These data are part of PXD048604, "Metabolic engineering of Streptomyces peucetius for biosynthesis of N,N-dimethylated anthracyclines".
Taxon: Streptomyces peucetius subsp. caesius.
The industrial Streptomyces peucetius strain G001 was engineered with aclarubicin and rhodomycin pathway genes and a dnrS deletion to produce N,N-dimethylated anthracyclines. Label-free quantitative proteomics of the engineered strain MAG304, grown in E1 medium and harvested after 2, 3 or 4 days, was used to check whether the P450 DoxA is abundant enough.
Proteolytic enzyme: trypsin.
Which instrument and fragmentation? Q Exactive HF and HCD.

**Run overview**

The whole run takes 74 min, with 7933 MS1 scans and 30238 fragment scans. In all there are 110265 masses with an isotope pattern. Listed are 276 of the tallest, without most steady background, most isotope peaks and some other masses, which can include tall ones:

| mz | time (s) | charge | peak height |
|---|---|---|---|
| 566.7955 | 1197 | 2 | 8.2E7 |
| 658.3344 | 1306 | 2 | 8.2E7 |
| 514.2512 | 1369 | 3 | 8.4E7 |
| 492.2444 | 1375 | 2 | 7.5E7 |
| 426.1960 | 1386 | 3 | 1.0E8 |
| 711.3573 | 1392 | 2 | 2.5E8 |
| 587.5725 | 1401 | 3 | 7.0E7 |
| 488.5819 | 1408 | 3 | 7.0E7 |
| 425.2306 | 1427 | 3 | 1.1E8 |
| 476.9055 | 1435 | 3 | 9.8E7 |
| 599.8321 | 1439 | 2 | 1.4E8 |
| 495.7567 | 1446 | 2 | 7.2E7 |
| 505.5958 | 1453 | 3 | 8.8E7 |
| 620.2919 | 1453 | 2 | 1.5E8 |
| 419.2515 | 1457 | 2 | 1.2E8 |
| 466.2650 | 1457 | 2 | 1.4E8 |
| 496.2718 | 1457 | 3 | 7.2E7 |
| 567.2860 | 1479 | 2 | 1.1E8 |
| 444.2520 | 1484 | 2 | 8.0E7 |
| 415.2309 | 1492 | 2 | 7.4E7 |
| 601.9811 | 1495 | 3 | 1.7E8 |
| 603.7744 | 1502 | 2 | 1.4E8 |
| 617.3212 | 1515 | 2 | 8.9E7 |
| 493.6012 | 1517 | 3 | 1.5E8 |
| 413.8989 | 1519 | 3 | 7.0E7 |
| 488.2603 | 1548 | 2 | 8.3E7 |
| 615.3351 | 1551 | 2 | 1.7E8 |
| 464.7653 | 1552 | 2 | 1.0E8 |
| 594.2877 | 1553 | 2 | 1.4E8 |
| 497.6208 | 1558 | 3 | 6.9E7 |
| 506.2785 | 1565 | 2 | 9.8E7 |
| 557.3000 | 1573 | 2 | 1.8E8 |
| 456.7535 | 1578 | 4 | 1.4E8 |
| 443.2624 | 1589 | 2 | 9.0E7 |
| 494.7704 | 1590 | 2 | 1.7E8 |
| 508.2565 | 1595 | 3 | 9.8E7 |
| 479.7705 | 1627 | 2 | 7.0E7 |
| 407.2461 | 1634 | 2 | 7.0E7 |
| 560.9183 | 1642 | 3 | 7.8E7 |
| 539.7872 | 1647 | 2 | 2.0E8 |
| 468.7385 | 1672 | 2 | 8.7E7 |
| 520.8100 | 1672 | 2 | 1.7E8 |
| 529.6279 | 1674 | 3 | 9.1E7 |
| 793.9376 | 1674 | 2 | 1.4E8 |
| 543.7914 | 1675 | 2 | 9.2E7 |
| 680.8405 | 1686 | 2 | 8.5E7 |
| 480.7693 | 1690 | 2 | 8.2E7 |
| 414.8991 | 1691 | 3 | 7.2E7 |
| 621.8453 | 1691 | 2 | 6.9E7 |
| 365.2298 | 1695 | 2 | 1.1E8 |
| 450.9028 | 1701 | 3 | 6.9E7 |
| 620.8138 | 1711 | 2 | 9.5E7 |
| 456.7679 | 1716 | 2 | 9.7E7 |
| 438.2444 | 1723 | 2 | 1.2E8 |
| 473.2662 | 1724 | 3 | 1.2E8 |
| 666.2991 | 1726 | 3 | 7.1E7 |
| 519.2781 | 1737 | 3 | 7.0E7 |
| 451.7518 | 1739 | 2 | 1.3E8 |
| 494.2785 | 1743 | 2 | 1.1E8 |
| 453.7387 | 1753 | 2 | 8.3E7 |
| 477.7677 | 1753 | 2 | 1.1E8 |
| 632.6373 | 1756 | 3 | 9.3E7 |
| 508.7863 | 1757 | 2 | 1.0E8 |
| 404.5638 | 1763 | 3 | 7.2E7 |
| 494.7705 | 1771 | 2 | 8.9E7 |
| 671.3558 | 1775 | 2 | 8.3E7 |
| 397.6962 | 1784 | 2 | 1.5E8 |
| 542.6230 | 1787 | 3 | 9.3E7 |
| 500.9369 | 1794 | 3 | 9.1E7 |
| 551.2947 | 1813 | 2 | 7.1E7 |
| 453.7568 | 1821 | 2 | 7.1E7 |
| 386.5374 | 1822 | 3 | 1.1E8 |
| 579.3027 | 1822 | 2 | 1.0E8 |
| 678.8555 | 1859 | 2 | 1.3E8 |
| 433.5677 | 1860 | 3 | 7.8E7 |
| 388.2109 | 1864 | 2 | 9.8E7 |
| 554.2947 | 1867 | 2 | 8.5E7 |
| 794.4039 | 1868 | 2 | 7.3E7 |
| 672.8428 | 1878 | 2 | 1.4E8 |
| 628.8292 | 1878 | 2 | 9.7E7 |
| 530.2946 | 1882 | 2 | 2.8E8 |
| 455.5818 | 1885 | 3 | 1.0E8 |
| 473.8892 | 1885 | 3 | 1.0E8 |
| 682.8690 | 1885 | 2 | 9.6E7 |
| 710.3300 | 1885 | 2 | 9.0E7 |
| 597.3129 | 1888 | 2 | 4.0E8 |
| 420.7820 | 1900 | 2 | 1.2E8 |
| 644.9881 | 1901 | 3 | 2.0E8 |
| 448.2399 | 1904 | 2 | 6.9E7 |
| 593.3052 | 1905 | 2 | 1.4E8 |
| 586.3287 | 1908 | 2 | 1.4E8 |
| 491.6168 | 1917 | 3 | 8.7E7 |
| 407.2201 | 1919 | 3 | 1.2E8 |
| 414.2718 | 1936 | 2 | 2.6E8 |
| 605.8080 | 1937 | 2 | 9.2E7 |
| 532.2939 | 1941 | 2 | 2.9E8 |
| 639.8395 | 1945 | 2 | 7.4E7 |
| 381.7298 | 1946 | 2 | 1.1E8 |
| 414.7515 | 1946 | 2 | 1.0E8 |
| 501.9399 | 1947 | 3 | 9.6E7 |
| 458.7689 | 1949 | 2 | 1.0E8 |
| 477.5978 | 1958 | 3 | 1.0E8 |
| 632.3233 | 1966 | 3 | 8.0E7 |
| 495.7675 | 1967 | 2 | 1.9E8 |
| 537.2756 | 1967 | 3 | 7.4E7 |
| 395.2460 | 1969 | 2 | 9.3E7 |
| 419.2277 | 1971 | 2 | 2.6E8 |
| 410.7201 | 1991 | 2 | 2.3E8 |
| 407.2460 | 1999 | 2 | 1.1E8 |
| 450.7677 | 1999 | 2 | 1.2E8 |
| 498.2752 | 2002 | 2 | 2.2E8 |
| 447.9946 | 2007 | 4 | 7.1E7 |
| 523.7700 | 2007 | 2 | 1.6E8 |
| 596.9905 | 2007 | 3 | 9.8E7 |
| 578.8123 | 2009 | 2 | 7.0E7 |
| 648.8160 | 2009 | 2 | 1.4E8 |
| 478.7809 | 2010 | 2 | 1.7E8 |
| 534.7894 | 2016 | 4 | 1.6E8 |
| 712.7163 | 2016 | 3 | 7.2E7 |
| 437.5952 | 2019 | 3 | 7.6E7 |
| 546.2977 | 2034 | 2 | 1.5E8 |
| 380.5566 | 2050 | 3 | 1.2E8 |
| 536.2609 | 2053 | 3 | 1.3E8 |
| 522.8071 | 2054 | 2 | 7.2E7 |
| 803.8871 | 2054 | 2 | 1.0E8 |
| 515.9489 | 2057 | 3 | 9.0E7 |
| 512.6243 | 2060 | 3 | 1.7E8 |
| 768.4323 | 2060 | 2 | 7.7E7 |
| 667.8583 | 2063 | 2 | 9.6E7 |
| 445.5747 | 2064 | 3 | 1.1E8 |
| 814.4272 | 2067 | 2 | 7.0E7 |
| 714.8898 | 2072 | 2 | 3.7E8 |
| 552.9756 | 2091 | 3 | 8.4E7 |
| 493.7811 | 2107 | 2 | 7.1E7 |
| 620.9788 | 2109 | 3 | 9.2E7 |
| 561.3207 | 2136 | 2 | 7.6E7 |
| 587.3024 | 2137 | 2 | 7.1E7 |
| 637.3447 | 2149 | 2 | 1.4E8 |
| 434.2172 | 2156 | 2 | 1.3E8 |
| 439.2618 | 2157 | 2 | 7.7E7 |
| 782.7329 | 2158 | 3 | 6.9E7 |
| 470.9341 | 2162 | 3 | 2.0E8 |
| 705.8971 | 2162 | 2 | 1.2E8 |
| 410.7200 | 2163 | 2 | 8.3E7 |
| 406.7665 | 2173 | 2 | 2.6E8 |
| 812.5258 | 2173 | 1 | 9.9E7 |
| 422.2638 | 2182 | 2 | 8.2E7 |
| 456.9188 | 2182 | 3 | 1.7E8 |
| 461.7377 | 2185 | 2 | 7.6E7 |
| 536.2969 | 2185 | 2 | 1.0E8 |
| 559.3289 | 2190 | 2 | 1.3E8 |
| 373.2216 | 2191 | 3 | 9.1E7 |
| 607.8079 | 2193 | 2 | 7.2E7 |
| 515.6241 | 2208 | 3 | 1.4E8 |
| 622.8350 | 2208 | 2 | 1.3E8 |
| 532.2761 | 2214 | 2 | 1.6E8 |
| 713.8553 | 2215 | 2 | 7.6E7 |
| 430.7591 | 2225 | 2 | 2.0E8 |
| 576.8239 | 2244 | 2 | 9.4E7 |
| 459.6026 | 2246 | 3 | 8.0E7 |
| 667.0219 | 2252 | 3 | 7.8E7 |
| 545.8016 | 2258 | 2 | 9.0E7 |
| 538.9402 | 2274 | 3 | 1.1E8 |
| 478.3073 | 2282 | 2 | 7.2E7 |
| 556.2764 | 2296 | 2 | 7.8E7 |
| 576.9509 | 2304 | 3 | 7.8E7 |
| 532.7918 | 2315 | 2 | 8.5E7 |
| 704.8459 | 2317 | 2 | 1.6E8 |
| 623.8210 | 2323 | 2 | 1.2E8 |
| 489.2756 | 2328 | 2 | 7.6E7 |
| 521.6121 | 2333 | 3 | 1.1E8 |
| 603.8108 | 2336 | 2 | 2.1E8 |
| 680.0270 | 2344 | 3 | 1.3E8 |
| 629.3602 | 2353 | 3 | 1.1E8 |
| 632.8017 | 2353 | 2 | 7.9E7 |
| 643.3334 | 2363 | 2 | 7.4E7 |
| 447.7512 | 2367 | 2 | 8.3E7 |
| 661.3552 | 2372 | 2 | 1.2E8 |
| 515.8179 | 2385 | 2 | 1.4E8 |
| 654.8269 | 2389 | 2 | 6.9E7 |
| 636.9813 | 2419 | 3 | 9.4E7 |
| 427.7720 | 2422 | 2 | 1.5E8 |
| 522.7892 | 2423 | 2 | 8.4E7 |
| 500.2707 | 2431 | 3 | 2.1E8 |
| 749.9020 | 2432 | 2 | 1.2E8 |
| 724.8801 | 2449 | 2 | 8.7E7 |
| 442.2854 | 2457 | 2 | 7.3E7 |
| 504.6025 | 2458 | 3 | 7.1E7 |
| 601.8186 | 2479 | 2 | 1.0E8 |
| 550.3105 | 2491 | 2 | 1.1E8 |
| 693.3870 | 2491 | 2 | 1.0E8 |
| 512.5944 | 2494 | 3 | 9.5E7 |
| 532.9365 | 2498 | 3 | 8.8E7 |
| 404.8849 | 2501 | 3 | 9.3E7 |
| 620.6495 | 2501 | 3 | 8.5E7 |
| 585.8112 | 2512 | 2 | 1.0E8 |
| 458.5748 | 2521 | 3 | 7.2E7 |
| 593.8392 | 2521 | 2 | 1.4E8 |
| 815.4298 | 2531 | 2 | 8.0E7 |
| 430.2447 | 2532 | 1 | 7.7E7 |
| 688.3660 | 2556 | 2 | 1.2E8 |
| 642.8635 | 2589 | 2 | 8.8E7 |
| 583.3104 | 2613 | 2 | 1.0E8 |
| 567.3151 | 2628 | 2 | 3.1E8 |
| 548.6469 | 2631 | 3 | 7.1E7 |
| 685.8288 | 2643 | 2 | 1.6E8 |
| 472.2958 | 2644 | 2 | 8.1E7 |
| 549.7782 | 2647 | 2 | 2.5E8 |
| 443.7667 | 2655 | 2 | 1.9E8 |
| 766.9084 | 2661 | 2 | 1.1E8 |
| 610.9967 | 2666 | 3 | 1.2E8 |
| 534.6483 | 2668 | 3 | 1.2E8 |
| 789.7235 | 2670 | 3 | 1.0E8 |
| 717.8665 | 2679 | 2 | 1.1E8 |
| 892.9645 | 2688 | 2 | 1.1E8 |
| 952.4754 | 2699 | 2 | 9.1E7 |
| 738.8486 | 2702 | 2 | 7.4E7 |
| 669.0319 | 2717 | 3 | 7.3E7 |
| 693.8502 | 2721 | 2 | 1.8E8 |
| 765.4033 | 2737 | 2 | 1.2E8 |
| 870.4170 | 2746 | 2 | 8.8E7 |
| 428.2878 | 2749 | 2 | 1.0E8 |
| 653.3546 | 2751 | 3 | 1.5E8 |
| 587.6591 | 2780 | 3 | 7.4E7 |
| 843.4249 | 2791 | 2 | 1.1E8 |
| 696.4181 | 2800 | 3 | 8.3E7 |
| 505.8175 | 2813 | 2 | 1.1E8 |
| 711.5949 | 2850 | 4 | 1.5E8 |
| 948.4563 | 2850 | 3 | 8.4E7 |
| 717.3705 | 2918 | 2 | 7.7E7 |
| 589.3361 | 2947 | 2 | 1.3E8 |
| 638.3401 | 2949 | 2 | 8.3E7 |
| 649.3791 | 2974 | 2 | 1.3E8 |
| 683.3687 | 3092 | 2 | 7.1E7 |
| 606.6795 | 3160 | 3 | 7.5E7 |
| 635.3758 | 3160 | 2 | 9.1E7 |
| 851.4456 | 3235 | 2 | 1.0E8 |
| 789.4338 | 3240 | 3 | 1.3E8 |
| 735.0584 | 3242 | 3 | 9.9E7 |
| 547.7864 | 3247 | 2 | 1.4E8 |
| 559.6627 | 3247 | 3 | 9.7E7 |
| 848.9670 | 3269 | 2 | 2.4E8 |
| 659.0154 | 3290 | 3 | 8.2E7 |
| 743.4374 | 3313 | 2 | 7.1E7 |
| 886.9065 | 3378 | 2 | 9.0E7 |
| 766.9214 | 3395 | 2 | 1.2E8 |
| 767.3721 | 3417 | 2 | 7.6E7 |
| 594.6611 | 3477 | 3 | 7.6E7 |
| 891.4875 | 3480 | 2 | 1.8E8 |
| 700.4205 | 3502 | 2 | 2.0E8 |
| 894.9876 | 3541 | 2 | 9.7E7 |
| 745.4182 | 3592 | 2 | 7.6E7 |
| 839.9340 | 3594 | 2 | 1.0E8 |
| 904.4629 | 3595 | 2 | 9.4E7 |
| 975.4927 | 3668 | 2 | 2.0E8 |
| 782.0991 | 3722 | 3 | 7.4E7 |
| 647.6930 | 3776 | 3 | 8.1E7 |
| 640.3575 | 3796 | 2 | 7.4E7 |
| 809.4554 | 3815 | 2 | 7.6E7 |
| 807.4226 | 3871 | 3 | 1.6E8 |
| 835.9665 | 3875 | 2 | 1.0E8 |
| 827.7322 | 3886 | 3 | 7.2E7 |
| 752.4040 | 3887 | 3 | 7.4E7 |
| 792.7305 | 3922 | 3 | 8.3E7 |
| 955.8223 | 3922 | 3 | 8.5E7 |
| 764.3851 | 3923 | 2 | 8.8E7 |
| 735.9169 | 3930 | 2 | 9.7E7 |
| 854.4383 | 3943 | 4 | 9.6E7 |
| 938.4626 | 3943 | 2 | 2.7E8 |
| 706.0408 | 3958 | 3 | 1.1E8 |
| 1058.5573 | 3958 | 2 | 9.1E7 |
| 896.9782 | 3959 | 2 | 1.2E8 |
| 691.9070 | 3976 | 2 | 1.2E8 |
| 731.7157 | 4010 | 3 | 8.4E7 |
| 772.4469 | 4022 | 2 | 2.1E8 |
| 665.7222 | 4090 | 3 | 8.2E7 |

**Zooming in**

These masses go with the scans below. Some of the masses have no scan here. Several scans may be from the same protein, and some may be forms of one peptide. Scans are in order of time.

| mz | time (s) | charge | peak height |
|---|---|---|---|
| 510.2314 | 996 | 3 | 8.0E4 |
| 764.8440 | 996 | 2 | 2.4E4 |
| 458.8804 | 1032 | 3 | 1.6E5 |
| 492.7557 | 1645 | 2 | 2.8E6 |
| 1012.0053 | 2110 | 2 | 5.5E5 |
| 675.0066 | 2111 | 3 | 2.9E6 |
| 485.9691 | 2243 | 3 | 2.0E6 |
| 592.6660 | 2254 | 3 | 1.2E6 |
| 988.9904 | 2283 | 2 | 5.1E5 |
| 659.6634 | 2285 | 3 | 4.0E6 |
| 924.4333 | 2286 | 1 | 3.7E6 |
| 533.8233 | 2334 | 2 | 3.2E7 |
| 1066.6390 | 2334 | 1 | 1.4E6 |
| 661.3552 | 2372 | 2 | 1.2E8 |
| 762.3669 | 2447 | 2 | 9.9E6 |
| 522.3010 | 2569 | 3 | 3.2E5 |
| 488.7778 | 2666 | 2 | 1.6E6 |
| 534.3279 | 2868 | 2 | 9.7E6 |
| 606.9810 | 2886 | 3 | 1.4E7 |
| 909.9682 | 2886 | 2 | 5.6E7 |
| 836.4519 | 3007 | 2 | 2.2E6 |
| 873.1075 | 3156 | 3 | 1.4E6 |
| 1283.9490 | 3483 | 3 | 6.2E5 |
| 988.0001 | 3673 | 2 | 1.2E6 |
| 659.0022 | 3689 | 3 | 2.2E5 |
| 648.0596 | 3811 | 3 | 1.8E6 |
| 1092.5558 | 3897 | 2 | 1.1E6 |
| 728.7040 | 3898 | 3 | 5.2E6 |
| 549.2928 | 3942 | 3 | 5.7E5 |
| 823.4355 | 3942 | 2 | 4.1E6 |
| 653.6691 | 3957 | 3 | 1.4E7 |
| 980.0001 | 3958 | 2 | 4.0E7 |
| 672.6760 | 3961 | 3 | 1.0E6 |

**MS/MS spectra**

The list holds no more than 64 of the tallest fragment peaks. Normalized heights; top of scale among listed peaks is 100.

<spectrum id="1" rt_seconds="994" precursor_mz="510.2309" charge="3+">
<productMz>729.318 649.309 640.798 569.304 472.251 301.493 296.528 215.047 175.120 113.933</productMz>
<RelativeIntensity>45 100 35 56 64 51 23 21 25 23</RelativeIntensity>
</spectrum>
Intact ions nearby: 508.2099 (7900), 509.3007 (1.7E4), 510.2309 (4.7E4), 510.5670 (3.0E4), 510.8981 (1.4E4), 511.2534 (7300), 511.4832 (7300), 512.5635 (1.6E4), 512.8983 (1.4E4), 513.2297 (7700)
Proposed peptide: AC[+57.0215]AERDEQPPAER
Probability: 90%
Could also be: none
What each peak is:
175.120: y1
472.251: y4
569.304: y5
640.798: y11-NH3(2+)
649.309: y11(2+)
729.318: y12(2+)

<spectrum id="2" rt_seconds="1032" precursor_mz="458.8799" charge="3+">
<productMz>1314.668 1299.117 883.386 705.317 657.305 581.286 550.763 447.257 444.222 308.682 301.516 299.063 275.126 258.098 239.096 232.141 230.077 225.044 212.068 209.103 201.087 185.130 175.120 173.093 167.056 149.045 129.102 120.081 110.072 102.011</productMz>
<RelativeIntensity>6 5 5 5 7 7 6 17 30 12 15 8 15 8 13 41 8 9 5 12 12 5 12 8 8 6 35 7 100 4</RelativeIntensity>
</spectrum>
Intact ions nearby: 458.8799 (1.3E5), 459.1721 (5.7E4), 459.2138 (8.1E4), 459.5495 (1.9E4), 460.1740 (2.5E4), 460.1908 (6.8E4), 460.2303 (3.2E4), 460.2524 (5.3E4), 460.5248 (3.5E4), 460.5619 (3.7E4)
Proposed peptide: HHAEFTAHPDGR
Probability: 75%
Could also be: none
What each peak is:
110.072: immonium H
120.081: immonium F
173.093: TA internal
175.120: y1
201.087: AE internal
209.103: HA internal
232.141: y2
275.126: b2
444.222: y4
550.763: y10(2+)
581.286: y5
705.317: b6-H2O

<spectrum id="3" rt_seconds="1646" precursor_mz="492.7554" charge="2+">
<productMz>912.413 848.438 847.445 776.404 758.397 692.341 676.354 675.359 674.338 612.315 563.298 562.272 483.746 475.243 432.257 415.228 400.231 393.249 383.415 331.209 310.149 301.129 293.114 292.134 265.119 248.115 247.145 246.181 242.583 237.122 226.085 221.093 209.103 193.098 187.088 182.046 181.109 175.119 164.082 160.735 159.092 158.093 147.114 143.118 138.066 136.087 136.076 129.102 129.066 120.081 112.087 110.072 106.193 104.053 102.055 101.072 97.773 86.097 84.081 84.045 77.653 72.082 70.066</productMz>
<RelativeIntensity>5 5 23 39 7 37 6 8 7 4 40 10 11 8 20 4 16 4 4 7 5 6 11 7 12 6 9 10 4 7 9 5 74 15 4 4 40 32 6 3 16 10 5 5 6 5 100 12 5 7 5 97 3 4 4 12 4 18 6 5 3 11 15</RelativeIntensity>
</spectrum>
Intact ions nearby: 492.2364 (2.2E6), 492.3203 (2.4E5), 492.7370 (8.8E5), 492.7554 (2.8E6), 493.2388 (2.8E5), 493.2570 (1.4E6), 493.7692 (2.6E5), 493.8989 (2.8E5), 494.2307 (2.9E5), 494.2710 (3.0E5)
Proposed peptide: HATISWGGR
Probability: 99%
Could also be: none
What each peak is:
86.097: immonium L/I
110.072: immonium H
112.087: immonium R-NH3
158.093: y1-NH3
159.092: immonium W
175.119: y1
181.109: a2
209.103: b2
301.129: WGG internal
310.149: b3
475.243: y4
483.746: p-H2O(2+)
562.272: y5
675.359: y6
758.397: y7-H2O
776.404: y7
847.445: y8

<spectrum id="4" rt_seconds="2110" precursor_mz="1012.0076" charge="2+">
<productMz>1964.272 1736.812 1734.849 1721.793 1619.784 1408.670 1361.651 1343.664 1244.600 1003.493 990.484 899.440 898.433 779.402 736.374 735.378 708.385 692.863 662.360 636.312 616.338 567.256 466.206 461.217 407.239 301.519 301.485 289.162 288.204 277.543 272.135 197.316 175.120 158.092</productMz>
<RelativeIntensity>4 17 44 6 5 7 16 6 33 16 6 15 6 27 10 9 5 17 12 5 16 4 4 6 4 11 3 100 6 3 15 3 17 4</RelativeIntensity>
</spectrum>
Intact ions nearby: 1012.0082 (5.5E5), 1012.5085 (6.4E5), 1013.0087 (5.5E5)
Proposed peptide: ALTGYRPANQGDVLYDNR
Probability: 90%
Could also be: none
What each peak is:
158.092: y1-NH3
175.120: y1
272.135: y2-NH3
289.162: y2
567.256: y4
662.360: b6
779.402: y6
1003.493: p-NH3(2+)
1244.600: b12
1343.664: b13
1361.651: y12
1734.849: b16

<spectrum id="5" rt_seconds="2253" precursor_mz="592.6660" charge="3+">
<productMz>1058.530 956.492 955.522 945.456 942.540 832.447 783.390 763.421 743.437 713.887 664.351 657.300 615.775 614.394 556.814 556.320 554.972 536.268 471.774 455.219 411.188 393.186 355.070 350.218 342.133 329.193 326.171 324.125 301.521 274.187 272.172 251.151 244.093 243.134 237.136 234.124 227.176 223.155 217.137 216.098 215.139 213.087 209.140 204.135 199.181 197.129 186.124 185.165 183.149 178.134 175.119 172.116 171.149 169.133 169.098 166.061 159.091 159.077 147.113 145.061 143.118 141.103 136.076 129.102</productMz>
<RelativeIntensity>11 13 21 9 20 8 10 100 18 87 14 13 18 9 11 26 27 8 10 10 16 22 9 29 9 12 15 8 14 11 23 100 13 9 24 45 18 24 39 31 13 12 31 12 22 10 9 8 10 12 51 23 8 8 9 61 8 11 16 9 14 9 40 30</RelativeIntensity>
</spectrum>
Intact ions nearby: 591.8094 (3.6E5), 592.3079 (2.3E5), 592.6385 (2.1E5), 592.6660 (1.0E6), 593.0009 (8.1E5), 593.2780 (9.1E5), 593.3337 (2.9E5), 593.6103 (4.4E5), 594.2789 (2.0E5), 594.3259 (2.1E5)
Proposed peptide: IHVVTDRPDEAIALAR
Probability: 99%
Could also be: none
What each peak is:
175.119: y1
223.155: a2
251.151: b2
350.218: b3
554.972: y15(3+)
556.320: y10(2+)
614.394: y6
664.351: y12(2+)
713.887: y13(2+)
743.437: y7
763.421: y14(2+)
955.522: y9

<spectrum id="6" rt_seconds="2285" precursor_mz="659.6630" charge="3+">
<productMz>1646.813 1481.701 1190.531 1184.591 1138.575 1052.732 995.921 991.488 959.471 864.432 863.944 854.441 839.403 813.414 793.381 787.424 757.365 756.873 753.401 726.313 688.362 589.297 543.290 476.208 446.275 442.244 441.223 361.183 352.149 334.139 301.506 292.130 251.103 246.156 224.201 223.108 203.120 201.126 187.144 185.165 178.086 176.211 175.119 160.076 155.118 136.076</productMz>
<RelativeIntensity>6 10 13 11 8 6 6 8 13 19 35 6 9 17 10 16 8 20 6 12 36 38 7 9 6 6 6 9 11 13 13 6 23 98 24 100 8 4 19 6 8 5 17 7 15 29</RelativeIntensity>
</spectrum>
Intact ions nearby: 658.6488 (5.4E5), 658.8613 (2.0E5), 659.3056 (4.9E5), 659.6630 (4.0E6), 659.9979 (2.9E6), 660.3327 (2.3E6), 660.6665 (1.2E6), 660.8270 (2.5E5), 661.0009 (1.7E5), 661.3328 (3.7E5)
Proposed peptide: SYTLGRDPQGDVVIDDAR
Probability: 99%
Could also be: none
What each peak is:
136.076: immonium Y
175.119: y1
223.108: a2
246.156: y2
251.103: b2
334.139: b3-H2O
352.149: b3
361.183: y3
442.244: LGRD internal
476.208: y4
589.297: y5
688.362: y6
756.873: y14(2+)
787.424: y7
793.381: b7
813.414: y15(2+)
863.944: y16(2+)
959.471: y9
1184.591: y11
1190.531: b11
Probably co-isolated: VMSTQC[+57.0215]MFHTALQHER, 3+, precursor 659.30. Ions: y3 441.223, y6 753.401, y7 854.441, y9 1138.575

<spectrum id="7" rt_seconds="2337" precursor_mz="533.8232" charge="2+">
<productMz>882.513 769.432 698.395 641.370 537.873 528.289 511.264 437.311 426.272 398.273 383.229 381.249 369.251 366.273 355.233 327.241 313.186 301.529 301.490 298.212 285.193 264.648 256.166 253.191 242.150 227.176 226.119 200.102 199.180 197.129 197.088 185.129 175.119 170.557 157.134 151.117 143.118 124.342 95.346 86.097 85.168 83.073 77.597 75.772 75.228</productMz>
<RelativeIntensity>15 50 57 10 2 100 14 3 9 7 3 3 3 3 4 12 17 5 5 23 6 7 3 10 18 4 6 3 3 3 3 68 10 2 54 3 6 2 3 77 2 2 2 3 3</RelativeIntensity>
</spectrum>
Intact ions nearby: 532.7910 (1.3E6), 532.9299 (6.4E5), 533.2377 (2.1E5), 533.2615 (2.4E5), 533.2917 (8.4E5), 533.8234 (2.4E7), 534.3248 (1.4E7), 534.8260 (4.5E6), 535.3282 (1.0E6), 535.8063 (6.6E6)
Proposed peptide: ALLAGIPQQR
Probability: 99%
Could also be: none
What each peak is:
86.097: immonium L/I
157.134: a2
175.119: y1
185.129: b2
199.180: LL-CO internal
226.119: PQ internal
227.176: LL internal
242.150: LAG internal
298.212: b3
355.233: LLAG internal
369.251: b4
398.273: a5
426.272: b5
511.264: y4-NH3
528.289: y4
641.370: y5
698.395: y6
769.432: y7
882.513: y8

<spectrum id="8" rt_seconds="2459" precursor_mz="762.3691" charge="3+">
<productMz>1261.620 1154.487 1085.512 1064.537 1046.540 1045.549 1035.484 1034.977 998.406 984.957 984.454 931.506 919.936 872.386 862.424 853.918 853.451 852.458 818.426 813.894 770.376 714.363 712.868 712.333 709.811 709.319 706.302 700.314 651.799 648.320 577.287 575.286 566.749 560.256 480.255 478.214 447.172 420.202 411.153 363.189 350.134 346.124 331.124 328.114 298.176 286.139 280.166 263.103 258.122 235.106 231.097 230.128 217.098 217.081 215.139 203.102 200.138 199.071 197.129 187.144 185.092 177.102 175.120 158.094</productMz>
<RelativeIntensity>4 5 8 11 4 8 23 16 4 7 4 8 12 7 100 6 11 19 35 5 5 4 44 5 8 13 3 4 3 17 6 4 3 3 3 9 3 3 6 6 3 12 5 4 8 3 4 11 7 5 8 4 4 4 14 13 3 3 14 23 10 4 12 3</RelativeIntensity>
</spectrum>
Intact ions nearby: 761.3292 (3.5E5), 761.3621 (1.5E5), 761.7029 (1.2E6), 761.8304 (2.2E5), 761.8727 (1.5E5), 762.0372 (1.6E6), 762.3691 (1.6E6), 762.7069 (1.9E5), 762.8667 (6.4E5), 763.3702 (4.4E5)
Proposed peptide: no peptide assigned

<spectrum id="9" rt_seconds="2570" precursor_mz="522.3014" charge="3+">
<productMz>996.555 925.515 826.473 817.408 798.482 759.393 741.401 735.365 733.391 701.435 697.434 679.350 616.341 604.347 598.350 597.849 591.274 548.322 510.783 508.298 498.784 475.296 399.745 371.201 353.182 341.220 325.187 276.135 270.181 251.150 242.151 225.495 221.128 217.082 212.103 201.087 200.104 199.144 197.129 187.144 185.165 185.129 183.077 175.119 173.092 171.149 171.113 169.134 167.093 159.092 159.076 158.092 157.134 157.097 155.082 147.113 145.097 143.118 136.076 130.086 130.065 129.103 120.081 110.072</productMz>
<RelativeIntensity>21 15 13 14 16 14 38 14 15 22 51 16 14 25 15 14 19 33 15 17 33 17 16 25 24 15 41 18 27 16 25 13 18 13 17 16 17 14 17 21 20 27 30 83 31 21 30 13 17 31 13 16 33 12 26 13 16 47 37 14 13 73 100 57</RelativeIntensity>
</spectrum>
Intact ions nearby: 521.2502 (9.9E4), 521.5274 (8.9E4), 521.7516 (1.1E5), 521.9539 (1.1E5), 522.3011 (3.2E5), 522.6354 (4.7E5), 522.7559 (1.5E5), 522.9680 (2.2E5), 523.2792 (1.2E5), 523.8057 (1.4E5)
Proposed peptide: EAGLVVAAIHEATRK
Probability: 99%
Could also be: none
What each peak is:
110.072: immonium H
129.103: y1-H2O
130.086: y1-NH3
147.113: y1
173.092: a2
183.077: b2-H2O
201.087: b2
242.151: AGL internal
270.181: GLV internal
341.220: AGLV internal
353.182: b4-H2O
371.201: y6(2+)
475.296: y4
498.784: y9(2+)
548.322: y10(2+)
597.849: y11(2+)
598.350: y11(2+) isotope
604.347: y5
741.401: y6
925.515: y8
996.555: y9

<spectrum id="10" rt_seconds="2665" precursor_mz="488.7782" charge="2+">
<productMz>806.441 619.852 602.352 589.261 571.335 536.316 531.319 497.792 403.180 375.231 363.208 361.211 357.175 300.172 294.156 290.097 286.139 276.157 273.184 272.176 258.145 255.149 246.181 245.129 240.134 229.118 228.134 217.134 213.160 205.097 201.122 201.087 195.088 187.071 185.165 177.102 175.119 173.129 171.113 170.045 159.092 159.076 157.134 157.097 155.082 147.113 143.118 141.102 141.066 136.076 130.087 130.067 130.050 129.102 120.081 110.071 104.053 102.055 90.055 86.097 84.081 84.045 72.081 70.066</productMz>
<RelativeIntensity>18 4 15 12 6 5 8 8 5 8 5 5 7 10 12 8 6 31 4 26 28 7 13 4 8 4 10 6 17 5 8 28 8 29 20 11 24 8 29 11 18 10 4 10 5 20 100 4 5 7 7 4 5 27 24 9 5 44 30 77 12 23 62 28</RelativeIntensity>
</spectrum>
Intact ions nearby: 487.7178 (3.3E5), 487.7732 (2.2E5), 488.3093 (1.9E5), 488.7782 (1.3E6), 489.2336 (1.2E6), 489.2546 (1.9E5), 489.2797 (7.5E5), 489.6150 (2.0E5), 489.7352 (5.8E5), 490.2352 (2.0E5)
Proposed peptide: AVGFAGLDVK
Probability: 99%
Could also be: none
What each peak is:
72.081: immonium V
84.081: immonium K-NH3
86.097: immonium L/I
120.081: immonium F
129.102: y1-H2O
130.087: y1-NH3
143.118: a2
147.113: y1
171.113: b2
228.134: b3
246.181: y2
286.139: GLD internal
357.175: AGLD internal
361.211: y3
531.319: y5
602.352: y6
806.441: y8

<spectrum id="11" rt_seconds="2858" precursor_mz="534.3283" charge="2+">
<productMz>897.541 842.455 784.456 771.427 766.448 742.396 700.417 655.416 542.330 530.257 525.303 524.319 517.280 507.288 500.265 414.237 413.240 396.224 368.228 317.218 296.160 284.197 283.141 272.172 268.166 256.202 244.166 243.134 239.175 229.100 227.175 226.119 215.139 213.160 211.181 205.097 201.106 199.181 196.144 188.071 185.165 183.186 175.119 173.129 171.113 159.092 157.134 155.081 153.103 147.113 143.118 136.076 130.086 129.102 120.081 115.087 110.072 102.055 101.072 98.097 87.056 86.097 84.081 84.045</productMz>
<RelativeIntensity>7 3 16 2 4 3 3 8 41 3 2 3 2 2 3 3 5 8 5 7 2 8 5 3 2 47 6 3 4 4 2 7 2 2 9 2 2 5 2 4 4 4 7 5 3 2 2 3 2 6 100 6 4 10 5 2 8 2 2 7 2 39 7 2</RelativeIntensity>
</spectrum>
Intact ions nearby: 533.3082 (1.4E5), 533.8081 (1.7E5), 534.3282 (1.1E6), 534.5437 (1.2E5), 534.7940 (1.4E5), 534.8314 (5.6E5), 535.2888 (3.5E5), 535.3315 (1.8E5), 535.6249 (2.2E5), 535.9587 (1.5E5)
Proposed peptide: unidentified

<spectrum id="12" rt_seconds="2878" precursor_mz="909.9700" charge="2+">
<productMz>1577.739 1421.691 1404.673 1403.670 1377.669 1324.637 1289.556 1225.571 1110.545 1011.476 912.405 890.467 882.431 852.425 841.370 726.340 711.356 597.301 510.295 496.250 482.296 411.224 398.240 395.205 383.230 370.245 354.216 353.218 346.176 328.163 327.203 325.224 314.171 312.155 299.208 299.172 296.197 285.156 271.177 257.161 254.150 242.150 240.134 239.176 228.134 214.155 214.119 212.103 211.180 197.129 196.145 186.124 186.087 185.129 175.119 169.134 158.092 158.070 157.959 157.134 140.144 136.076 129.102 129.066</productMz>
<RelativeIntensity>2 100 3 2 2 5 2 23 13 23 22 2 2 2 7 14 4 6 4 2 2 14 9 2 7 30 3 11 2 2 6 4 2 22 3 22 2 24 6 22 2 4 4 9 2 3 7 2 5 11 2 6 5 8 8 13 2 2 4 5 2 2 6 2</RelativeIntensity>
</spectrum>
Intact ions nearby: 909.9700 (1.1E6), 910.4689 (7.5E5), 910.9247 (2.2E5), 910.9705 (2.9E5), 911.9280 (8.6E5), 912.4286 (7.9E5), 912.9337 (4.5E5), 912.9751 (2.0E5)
Proposed peptide: LAGGVPVDVVADETTGYR
Probability: 99%
Could also be: none
What each peak is:
129.066: AG internal
136.076: immonium Y
157.134: a2
158.092: y1-NH3
169.134: VP-CO internal
175.119: y1
185.129: b2
186.087: AGG internal
197.129: VP internal
214.119: GGV internal
214.155: a3
242.150: b3
254.150: GVP internal
271.177: a4
285.156: AGGV internal
296.197: VPV internal
299.172: b4
312.155: PVD internal
314.171: VDV internal
353.218: GVPV internal
370.245: a5
395.205: y3
398.240: b5
411.224: VPVD internal
496.250: y4
510.295: PVDVV internal
597.301: y5
711.356: y13(2+)
726.340: y6
841.370: y7
912.405: y8
1011.476: y9
1110.545: y10
1225.571: y11
1324.637: y12
1403.670: y13-H2O
1404.673: y13-NH3
1421.691: y13

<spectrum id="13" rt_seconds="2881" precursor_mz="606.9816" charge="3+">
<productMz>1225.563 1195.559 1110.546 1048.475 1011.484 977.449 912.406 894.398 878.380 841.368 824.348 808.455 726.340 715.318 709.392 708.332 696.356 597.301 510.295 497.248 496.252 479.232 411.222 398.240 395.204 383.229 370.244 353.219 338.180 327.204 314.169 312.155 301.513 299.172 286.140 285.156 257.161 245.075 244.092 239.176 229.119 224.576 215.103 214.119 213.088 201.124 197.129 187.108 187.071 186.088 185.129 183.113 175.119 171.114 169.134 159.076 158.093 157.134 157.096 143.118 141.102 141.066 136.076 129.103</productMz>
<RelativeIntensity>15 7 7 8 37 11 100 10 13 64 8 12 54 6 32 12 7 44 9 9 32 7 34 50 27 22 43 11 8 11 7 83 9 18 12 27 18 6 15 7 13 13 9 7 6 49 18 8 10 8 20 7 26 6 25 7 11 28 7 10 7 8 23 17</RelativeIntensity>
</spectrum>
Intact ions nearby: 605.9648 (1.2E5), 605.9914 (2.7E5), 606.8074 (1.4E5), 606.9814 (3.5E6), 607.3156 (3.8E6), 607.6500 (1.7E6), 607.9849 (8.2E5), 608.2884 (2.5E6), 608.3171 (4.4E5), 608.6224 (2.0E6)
The same neutral mass as scan 12, in a different charge state and at about the same time. Recurring here: scan 12's y4, y5, y6, y7, y8, y9, y10 and y11.
Proposed peptide: LAGGVPVDVVADETTGYR
Probability: 99%
Could also be: none
What each peak is:
129.103: GV-CO internal
136.076: immonium Y
141.066: TG-H2O internal
143.118: VA-CO internal
157.096: GV internal
157.134: a2
158.093: y1-NH3
159.076: TG internal
169.134: VP-CO internal
171.114: VA internal
175.119: y1
185.129: b2
186.088: AGG internal
187.071: AD internal
187.108: VD-CO internal
197.129: VP internal
214.119: GGV internal
215.103: VD internal
245.075: DE internal
285.156: AGGV internal
286.140: VAD internal
299.172: b4
312.155: PVD internal
314.169: VDV internal
338.180: y2
353.219: GVPV internal
370.244: a5
395.204: y3
398.240: b5
411.222: VPVD internal
496.252: y4
510.295: PVDVV internal
597.301: y5
708.332: y6-H2O
709.392: b8
726.340: y6
808.455: b9
824.348: y7-NH3
841.368: y7
894.398: y8-H2O
912.406: y8
1011.484: y9
1110.546: y10
1225.563: y11

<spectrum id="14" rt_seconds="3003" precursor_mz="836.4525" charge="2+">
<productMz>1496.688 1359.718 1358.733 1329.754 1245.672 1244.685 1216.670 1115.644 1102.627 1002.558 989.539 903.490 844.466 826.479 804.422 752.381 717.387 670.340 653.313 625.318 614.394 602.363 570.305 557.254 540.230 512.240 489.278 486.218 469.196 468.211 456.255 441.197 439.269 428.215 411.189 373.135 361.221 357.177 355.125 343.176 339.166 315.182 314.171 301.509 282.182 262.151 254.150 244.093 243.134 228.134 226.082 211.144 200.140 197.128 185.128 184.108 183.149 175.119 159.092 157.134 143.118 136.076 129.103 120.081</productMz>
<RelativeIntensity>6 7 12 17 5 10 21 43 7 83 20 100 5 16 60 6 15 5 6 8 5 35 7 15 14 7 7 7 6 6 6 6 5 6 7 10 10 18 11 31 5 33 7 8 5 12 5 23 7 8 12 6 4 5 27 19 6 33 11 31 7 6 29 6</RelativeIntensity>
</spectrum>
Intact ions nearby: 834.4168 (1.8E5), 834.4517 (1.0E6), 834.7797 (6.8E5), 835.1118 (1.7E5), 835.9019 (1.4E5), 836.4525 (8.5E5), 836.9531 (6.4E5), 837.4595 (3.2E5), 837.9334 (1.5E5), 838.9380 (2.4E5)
Proposed peptide: ALENELVVSDLQVSR
Probability: 99%
Could also be: none
What each peak is:
157.134: a2
175.119: y1
185.128: b2
200.140: QV-CO internal
226.082: EN-H2O internal
228.134: QV internal
243.134: LE internal
244.093: EN internal
262.151: y2
314.171: b3
339.166: LEN-H2O internal
355.125: ENE-H2O internal
357.177: LEN internal
361.221: y3
373.135: ENE internal
411.189: b4-NH3
428.215: b4
486.218: LENE internal
489.278: y4
540.230: b5-NH3
557.254: b5
602.363: y5
653.313: b6-NH3
670.340: b6
717.387: y6
752.381: b7-NH3
804.422: y7
903.490: y8
1002.558: y9
1115.644: y10
1244.685: y11
1358.733: y12

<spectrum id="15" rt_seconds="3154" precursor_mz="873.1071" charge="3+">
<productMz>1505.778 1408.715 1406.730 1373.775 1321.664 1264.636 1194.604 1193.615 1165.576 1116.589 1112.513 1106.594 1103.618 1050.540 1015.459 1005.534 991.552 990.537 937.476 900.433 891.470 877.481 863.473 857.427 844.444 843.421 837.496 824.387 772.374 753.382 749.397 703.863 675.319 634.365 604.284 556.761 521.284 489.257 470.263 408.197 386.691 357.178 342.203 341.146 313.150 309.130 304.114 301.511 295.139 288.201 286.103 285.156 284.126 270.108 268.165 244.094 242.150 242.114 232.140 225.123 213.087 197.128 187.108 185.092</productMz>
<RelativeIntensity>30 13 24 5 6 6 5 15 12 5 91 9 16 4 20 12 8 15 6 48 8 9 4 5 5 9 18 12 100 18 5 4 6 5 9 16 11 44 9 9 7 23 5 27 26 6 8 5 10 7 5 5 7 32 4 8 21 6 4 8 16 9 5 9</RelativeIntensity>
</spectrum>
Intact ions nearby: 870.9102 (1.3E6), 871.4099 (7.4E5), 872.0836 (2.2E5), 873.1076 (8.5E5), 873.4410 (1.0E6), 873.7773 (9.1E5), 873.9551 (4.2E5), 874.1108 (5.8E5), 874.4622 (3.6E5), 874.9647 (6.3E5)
Proposed peptide: LQDLIGNHVISTDVPDGAPADWAGR
Probability: 99%
Could also be: none
What each peak is:
185.092: PD-CO internal
197.128: VP internal
213.087: PD internal
225.123: b2-NH3
232.140: y2
242.150: b2
244.094: QD internal
270.108: PDG internal
284.126: PAD internal
285.156: IGN internal
286.103: STD-H2O internal
304.114: STD internal
309.130: GNH internal
341.146: PDGA internal
342.203: DLI internal
357.178: b3
386.691: y7(2+)
408.197: GNHV internal
470.263: b4
489.257: y4
556.761: y11(2+)
604.284: y5
675.319: y6
703.863: b13(2+)
772.374: y7
863.473: a8
891.470: b8
900.433: y9
990.537: b9
1015.459: y10
1103.618: b10
1112.513: y11
1406.730: b13
Probably co-isolated: AAVPSGASTGAFEALELR, 2+, precursor 873.96. Ions: y2 288.201, y7 877.481, y9 1005.534, y11 1193.615, y14 1408.715

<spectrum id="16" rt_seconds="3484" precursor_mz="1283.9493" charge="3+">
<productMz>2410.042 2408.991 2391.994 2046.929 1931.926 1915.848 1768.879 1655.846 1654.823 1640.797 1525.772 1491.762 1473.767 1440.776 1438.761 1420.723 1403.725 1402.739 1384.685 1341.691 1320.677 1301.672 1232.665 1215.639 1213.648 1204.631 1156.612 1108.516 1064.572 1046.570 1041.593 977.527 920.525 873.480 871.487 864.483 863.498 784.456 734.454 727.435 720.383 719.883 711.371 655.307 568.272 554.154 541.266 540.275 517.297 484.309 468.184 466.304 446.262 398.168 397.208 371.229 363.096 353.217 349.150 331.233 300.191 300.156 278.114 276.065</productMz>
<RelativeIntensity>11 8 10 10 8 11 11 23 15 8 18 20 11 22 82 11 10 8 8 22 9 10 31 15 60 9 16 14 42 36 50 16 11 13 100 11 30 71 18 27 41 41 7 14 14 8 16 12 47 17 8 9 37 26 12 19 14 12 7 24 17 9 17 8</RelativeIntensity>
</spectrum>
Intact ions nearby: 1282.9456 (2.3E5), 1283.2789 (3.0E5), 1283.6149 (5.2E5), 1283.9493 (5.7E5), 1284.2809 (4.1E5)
Proposed peptide: SIVALIHEGGSPASTAYNYDC[+57.0215]DSPGAGDGISGPIADIAK picked at isotope +3
Probability: 99%
Could also be: none
What each peak is:
276.065: DC[+57.0215] internal
278.114: YN internal
300.156: IAD internal
300.191: b3
331.233: y3
349.150: AYN internal
353.217: b4-H2O
363.096: C[+57.0215]DS internal
371.229: b4
397.208: PIAD internal
398.168: PGAGD internal
446.262: y4
466.304: b5-H2O
484.309: b5
517.297: y5
554.154: YDC[+57.0215]D internal
711.371: y16-NH3(2+)
719.883: y16(2+)
720.383: y16(2+) isotope
727.435: y7
734.454: b7
784.456: y8
863.498: b8
871.487: y9
920.525: b9
977.527: b10
1041.593: y11
1046.570: b11-H2O
1064.572: b11
1156.612: y12
1213.648: y13
1232.665: b13
1301.672: b14-H2O
1341.691: y15
1402.739: b15-H2O
1420.723: b15
1438.761: y16
1473.767: b16-H2O
1491.762: b16
1525.772: y17
1640.797: y18
1654.823: b17
1768.879: b18
1915.848: y20
1931.926: b19
2391.994: b23-NH3
2410.042: y24-NH3

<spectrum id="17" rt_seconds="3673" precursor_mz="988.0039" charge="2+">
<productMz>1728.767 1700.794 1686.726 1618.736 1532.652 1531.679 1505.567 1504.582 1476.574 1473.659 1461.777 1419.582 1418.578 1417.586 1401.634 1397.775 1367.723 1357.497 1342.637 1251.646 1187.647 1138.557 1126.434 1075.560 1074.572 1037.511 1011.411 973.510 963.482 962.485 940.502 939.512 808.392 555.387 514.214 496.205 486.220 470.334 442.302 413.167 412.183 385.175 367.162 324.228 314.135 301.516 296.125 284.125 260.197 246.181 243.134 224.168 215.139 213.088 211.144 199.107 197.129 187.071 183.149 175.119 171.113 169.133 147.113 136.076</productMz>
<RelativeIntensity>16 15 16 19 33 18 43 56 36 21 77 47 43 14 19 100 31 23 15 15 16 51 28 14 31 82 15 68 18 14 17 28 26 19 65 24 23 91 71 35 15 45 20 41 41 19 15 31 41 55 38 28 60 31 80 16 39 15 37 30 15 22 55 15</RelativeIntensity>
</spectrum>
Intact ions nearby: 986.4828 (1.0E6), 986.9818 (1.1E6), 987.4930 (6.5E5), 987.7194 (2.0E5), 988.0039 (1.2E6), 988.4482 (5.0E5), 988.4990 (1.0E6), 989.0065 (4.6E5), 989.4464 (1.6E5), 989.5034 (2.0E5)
Proposed peptide: TPDAEPLLTPAEVATM[+15.9949]FR
Probability: 90%
Could also be: none
What each peak is:
171.113: a2
175.119: y1
199.107: b2
284.125: PDA internal
296.125: b3-H2O
314.135: b3
324.228: PLL internal
367.162: b4-H2O
385.175: b4
413.167: PDAE internal
486.220: a5
496.205: b5-H2O
514.214: b5
973.510: y9-CH4SO
1037.511: y9
1138.557: y10
1187.647: y11-CH4SO
1251.646: y11
1397.775: y13-CH4SO
1461.777: y13

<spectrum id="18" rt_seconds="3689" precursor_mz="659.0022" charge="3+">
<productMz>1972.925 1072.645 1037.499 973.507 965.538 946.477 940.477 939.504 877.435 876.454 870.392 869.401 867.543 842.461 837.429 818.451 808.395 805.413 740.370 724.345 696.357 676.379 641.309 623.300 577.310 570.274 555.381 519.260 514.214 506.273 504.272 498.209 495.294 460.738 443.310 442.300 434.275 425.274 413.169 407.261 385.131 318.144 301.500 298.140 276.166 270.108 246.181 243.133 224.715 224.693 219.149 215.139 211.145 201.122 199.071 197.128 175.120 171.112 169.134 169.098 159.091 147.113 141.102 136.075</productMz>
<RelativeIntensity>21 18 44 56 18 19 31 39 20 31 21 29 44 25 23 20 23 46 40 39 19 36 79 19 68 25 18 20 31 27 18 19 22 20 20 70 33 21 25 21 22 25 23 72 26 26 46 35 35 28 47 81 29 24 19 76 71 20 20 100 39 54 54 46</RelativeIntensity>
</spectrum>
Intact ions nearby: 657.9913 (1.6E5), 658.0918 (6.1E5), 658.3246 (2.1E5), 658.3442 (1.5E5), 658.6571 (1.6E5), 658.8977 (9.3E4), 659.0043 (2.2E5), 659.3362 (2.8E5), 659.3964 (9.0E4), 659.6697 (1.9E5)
Same neutral mass as scan 17, in a different charge state and at about the same time. The peaks in common include scan 17's b5, y1 and y9.
Proposed peptide: TPDAEPLLTPAEVATM[+15.9949]FR
Probability: 90%
Could also be: none
What each peak is:
171.112: a2
175.120: y1
506.273: y4-CH4SO
514.214: b5
519.260: y9(2+)
570.274: y4
577.310: y5-CH4SO
623.300: y5-H2O
641.309: y5
676.379: y6-CH4SO
696.357: a7
724.345: b7
740.370: y6
837.429: b8
876.454: y8-CH4SO
973.507: y9-CH4SO
1037.499: y9

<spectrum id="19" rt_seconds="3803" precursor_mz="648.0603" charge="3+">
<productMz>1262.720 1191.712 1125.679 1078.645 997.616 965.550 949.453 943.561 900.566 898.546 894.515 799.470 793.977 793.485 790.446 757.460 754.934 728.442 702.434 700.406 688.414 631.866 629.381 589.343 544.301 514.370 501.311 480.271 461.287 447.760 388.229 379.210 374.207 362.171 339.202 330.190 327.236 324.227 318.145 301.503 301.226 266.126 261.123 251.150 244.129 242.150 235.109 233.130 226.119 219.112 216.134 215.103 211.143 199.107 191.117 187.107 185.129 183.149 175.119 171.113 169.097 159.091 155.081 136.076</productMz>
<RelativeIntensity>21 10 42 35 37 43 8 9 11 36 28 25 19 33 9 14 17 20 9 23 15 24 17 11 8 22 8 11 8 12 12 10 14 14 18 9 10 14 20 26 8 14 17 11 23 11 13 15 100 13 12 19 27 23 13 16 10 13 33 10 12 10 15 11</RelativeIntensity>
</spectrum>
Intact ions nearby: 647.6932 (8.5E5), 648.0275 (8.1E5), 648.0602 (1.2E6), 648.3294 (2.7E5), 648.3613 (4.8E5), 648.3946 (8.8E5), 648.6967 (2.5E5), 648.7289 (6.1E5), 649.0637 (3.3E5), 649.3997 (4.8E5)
Proposed peptide: unidentified
Seems to contain ions of: VDFAGPYLLAHQDLLIR, 3+, precursor 647.69. Ions: y1 175.119, b2 215.103, b3 362.171, y4 514.370, y6 757.460, y7 894.515, y8 965.550

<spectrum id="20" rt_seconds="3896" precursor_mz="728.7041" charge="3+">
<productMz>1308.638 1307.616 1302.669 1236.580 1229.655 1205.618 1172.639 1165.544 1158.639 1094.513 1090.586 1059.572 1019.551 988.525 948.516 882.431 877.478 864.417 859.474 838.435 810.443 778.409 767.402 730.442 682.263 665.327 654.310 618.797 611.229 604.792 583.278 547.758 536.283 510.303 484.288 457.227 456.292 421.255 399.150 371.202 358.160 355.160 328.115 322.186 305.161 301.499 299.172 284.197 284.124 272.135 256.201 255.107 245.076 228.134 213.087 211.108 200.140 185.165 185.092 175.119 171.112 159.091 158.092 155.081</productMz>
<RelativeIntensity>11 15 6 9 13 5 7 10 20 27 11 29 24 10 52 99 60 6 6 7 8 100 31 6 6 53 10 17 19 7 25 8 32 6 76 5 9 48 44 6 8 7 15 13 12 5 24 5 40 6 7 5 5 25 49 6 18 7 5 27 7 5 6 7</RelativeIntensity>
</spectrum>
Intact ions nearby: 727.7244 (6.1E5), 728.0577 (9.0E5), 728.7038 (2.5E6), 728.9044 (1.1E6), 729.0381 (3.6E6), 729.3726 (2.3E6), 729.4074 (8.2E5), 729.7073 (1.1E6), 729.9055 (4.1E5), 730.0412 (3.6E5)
Proposed peptide: DRVLPGEDPDAAAVLEDVFR
Probability: 99%
Could also be: none
What each peak is:
155.081: PG internal
158.092: y1-NH3
171.112: AV internal
175.119: y1
185.092: DP-CO internal
213.087: DP internal
245.076: ED internal
255.107: b2-NH3
272.135: b2
284.124: PGE internal
284.197: AVL internal
305.161: y2-NH3
322.186: y2
328.115: DPD internal
355.160: PDAA internal
358.160: LED internal
371.202: b3
399.150: PGED internal
421.255: y3
456.292: a4
457.227: VLED internal
484.288: b4
536.283: y4
547.758: b10(2+)
583.278: b11(2+)
611.229: PGEDPD internal
618.797: b12(2+)
654.310: b13(2+)
665.327: y5
767.402: b7
778.409: y6
859.474: y7-H2O
864.417: b8-H2O
877.478: y7
882.431: b8
948.516: y8
1019.551: y9
1090.586: y10
1094.513: b10
1165.544: b11
1205.618: y11
1236.580: b12
1302.669: y12
1307.616: b13
Probably co-isolated: NLAVAEELETLVR, 2+, precursor 728.91. Ions: b2 228.134, b3 299.172, y6 730.442, y8 988.525, y9 1059.572, y10 1158.639

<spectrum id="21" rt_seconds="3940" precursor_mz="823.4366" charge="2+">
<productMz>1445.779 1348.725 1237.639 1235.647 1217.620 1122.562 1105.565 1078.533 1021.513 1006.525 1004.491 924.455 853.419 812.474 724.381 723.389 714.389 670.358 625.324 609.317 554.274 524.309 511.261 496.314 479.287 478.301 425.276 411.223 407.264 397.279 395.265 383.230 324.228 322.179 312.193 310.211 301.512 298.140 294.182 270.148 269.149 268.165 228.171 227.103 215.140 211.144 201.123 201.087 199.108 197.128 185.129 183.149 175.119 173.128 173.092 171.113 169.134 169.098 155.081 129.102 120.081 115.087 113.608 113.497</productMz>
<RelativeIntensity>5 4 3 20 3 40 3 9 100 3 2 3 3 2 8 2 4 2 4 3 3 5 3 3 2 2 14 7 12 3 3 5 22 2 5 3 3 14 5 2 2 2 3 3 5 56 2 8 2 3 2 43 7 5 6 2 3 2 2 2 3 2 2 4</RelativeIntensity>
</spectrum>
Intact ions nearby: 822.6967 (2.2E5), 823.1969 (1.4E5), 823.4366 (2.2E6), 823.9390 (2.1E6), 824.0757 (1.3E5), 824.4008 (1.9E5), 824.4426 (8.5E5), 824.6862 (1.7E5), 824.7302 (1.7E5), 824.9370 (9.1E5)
Proposed peptide: AEPLLTPAEVATMFR
Probability: 99%
Could also be: none
What each peak is:
120.081: immonium F
169.098: PA internal
171.113: VA internal
173.092: a2
175.119: y1
183.149: PL-CO internal
197.128: LT-H2O internal
199.108: TP internal
201.087: b2
211.144: PL internal
215.140: LT internal
227.103: EP internal
270.148: a3
294.182: LTP-H2O internal
298.140: b3
312.193: LTP internal
324.228: PLL internal
383.230: a4
411.223: b4
425.276: PLLT internal
496.314: a5
511.261: y9(2+)
524.309: b5
554.274: y4
609.317: y11-H2O(2+)
714.389: y13-H2O(2+)
723.389: y13(2+)
724.381: y6
853.419: y7
924.455: y8
1004.491: y9-NH3
1021.513: y9
1122.562: y10
1235.647: y11
1348.725: y12
1445.779: y13

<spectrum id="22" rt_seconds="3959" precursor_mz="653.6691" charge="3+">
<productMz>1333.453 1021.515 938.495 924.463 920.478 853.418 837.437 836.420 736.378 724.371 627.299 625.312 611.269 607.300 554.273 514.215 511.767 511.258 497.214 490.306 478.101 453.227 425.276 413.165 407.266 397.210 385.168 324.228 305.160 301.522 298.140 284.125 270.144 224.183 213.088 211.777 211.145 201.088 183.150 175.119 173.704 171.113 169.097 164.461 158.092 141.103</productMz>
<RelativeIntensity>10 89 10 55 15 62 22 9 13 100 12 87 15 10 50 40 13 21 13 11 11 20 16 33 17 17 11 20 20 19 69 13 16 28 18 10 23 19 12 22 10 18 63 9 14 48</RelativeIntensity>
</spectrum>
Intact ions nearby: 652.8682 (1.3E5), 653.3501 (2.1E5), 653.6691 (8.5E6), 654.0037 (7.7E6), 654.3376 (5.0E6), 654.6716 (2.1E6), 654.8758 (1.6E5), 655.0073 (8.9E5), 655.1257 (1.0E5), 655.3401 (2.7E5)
Compared with scan 18, the neutral mass is about 16.00 Da lighter. Recurring here: scan 18's b5, b8 and y1. Moved by the same mass, divided by the ion's charge: that scan's y4 to 554.273, y5 to 625.312, y6 to 724.371, y9 to 1021.515, y9(2+) to 511.258.
Proposed peptide: TPDAEPLLTPAEVATMFR
Probability: 99%
Could also be: none
What each peak is:
141.103: PA-CO internal
158.092: y1-NH3
169.097: PA internal
171.113: a2
175.119: y1
183.150: PL-CO internal
201.088: AE internal
211.145: PL internal
213.088: PD internal
270.144: TPA internal
284.125: PDA internal
298.140: AEP internal
305.160: y2-NH3
324.228: PLL internal
385.168: b4
397.210: PAEV internal
413.165: PDAE internal
425.276: PLLT internal
453.227: y3
511.258: y9(2+)
514.215: b5
554.273: y4
607.300: y5-H2O
611.269: b6
625.312: y5
724.371: y6
837.437: b8
853.418: y7
920.478: b9-H2O
924.463: y8
938.495: b9
1021.515: y9

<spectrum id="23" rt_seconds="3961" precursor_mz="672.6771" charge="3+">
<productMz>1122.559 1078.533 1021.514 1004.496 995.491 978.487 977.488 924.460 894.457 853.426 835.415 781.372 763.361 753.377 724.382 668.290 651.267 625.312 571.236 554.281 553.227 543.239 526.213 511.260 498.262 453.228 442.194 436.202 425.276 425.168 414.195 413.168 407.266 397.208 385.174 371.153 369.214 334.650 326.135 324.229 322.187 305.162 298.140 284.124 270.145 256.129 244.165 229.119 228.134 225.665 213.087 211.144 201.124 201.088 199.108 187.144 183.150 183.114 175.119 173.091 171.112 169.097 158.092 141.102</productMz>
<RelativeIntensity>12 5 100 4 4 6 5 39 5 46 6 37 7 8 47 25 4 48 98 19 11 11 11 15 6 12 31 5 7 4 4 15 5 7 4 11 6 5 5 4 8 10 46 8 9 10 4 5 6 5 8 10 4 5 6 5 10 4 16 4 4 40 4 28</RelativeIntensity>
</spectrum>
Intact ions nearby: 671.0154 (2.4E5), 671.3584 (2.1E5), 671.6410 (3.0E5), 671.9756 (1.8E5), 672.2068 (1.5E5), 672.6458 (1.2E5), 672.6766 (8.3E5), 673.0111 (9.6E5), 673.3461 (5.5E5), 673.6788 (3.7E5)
Relative to scan 22, this peptide measures about 57.02 Da heavier. The peaks in common include that scan's y3, y4, y5, y6, y7, y8, y9 and y9(2+). Moved by the same mass: that scan's b4 to 442.194, b5 to 571.236, b6 to 668.290, b8 to 894.457.
Proposed peptide: [+57.0215]-TPDAEPLLTPAEVATMFR
Probability: 60%
Could also be: TPD[+57.0215]AEPLLTPAEVATMFR [5%]
What each peak is (best match):
141.102: PA-CO internal
158.092: y1-NH3
169.097: PA internal
171.112: VA internal
173.091: AT internal
175.119: y1
183.150: PL-CO internal
199.108: TP internal
201.088: AE internal
201.124: EV-CO internal
211.144: PL internal
213.087: PD internal
228.134: a2
229.119: EV internal
256.129: b2
270.145: TPA internal
284.124: PDA internal
298.140: AEP internal
305.162: y2-NH3
322.187: y2
324.229: PLL internal
371.153: b3
397.208: PAEV internal
413.168: PDAE internal
414.195: a4
425.276: PLLT internal
436.202: y3-NH3
442.194: b4
453.228: y3
511.260: y9(2+)
543.239: a5
553.227: b5-H2O
554.281: y4
571.236: b5
625.312: y5
668.290: b6
724.382: y6
753.377: a7
763.361: b7-H2O
781.372: b7
835.415: y7-H2O
853.426: y7
894.457: b8
924.460: y8
977.488: b9-H2O
978.487: b9-H2O isotope
1004.496: y9-NH3
1021.514: y9
1122.559: y10

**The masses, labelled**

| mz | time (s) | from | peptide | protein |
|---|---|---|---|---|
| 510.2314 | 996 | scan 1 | AC[+57.0215]AERDEQPPAER | afsR-p |
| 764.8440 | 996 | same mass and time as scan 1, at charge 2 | AC[+57.0215]AERDEQPPAER | afsR-p |
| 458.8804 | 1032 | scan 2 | HHAEFTAHPDGR (uncertain) | FHA domain-containing protein (A0ABY6I339), if the peptide is right |
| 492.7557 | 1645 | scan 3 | HATISWGGR | FHA domain-containing protein (A0ABY6I339) |
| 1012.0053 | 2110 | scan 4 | ALTGYRPANQGDVLYDNR | FHA domain-containing protein (A0ABY6I339) |
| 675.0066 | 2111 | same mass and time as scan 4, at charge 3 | ALTGYRPANQGDVLYDNR | FHA domain-containing protein (A0ABY6I339) |
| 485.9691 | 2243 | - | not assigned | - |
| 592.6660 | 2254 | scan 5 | IHVVTDRPDEAIALAR | afsR-p |
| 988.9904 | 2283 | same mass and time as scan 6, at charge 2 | SYTLGRDPQGDVVIDDAR | FHA domain-containing protein (A0ABY6I339) |
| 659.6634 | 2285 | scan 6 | SYTLGRDPQGDVVIDDAR | FHA domain-containing protein (A0ABY6I339) |
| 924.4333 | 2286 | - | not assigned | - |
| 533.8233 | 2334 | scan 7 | ALLAGIPQQR | bldC |
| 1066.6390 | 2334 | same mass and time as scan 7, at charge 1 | ALLAGIPQQR | bldC |
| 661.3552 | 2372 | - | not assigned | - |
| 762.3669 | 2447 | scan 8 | not assigned | - |
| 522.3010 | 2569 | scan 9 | EAGLVVAAIHEATRK | - |
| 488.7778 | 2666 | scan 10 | AVGFAGLDVK | - |
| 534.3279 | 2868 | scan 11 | not assigned | - |
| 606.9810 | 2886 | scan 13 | LAGGVPVDVVADETTGYR | - |
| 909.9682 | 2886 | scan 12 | LAGGVPVDVVADETTGYR | - |
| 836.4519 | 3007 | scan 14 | ALENELVVSDLQVSR | FHA domain-containing protein (A0ABY6I339) |
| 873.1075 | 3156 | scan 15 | LQDLIGNHVISTDVPDGAPADWAGR | - |
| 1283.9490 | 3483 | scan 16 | SIVALIHEGGSPASTAYNYDC[+57.0215]DSPGAGDGISGPIADIAK picked at isotope +3 | - |
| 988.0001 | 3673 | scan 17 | TPDAEPLLTPAEVATM[+15.9949]FR | bldC |
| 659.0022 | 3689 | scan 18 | TPDAEPLLTPAEVATM[+15.9949]FR | bldC |
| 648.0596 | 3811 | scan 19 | not assigned | - |
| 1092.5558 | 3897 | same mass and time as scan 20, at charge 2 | DRVLPGEDPDAAAVLEDVFR | - |
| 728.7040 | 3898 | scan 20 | DRVLPGEDPDAAAVLEDVFR | - |
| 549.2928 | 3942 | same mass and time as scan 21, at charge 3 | AEPLLTPAEVATMFR | bldC |
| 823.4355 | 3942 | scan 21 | AEPLLTPAEVATMFR | bldC |
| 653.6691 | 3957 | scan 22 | TPDAEPLLTPAEVATMFR | bldC |
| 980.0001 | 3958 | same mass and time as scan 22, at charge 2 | TPDAEPLLTPAEVATMFR | bldC |
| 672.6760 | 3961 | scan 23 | [+57.0215]-TPDAEPLLTPAEVATMFR (uncertain) | bldC, if the peptide is right |

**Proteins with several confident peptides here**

- Scans 1 and 5: 2 peptides of AfsR homologue (afsR-p, Q4H0Z2). These scans cover residues 603-615 and 820-835 of its 982 residues.
- Scans 3, 4, 6 and 14: 4 peptides of FHA domain-containing protein (OGH68_07845, A0ABY6I339). These scans cover residues 24-41, 46-54, 203-217 and 332-349 of its 855 residues. Scan 2 may belong here too.
- Scans 7, 17, 18, 21 and 22: 3 peptides of Developmental transcriptional regulator BldC (bldC, A0ABY6IB66). These scans cover residues 5-22 and 56-65 of its 68 residues. Scan 23 may belong here too.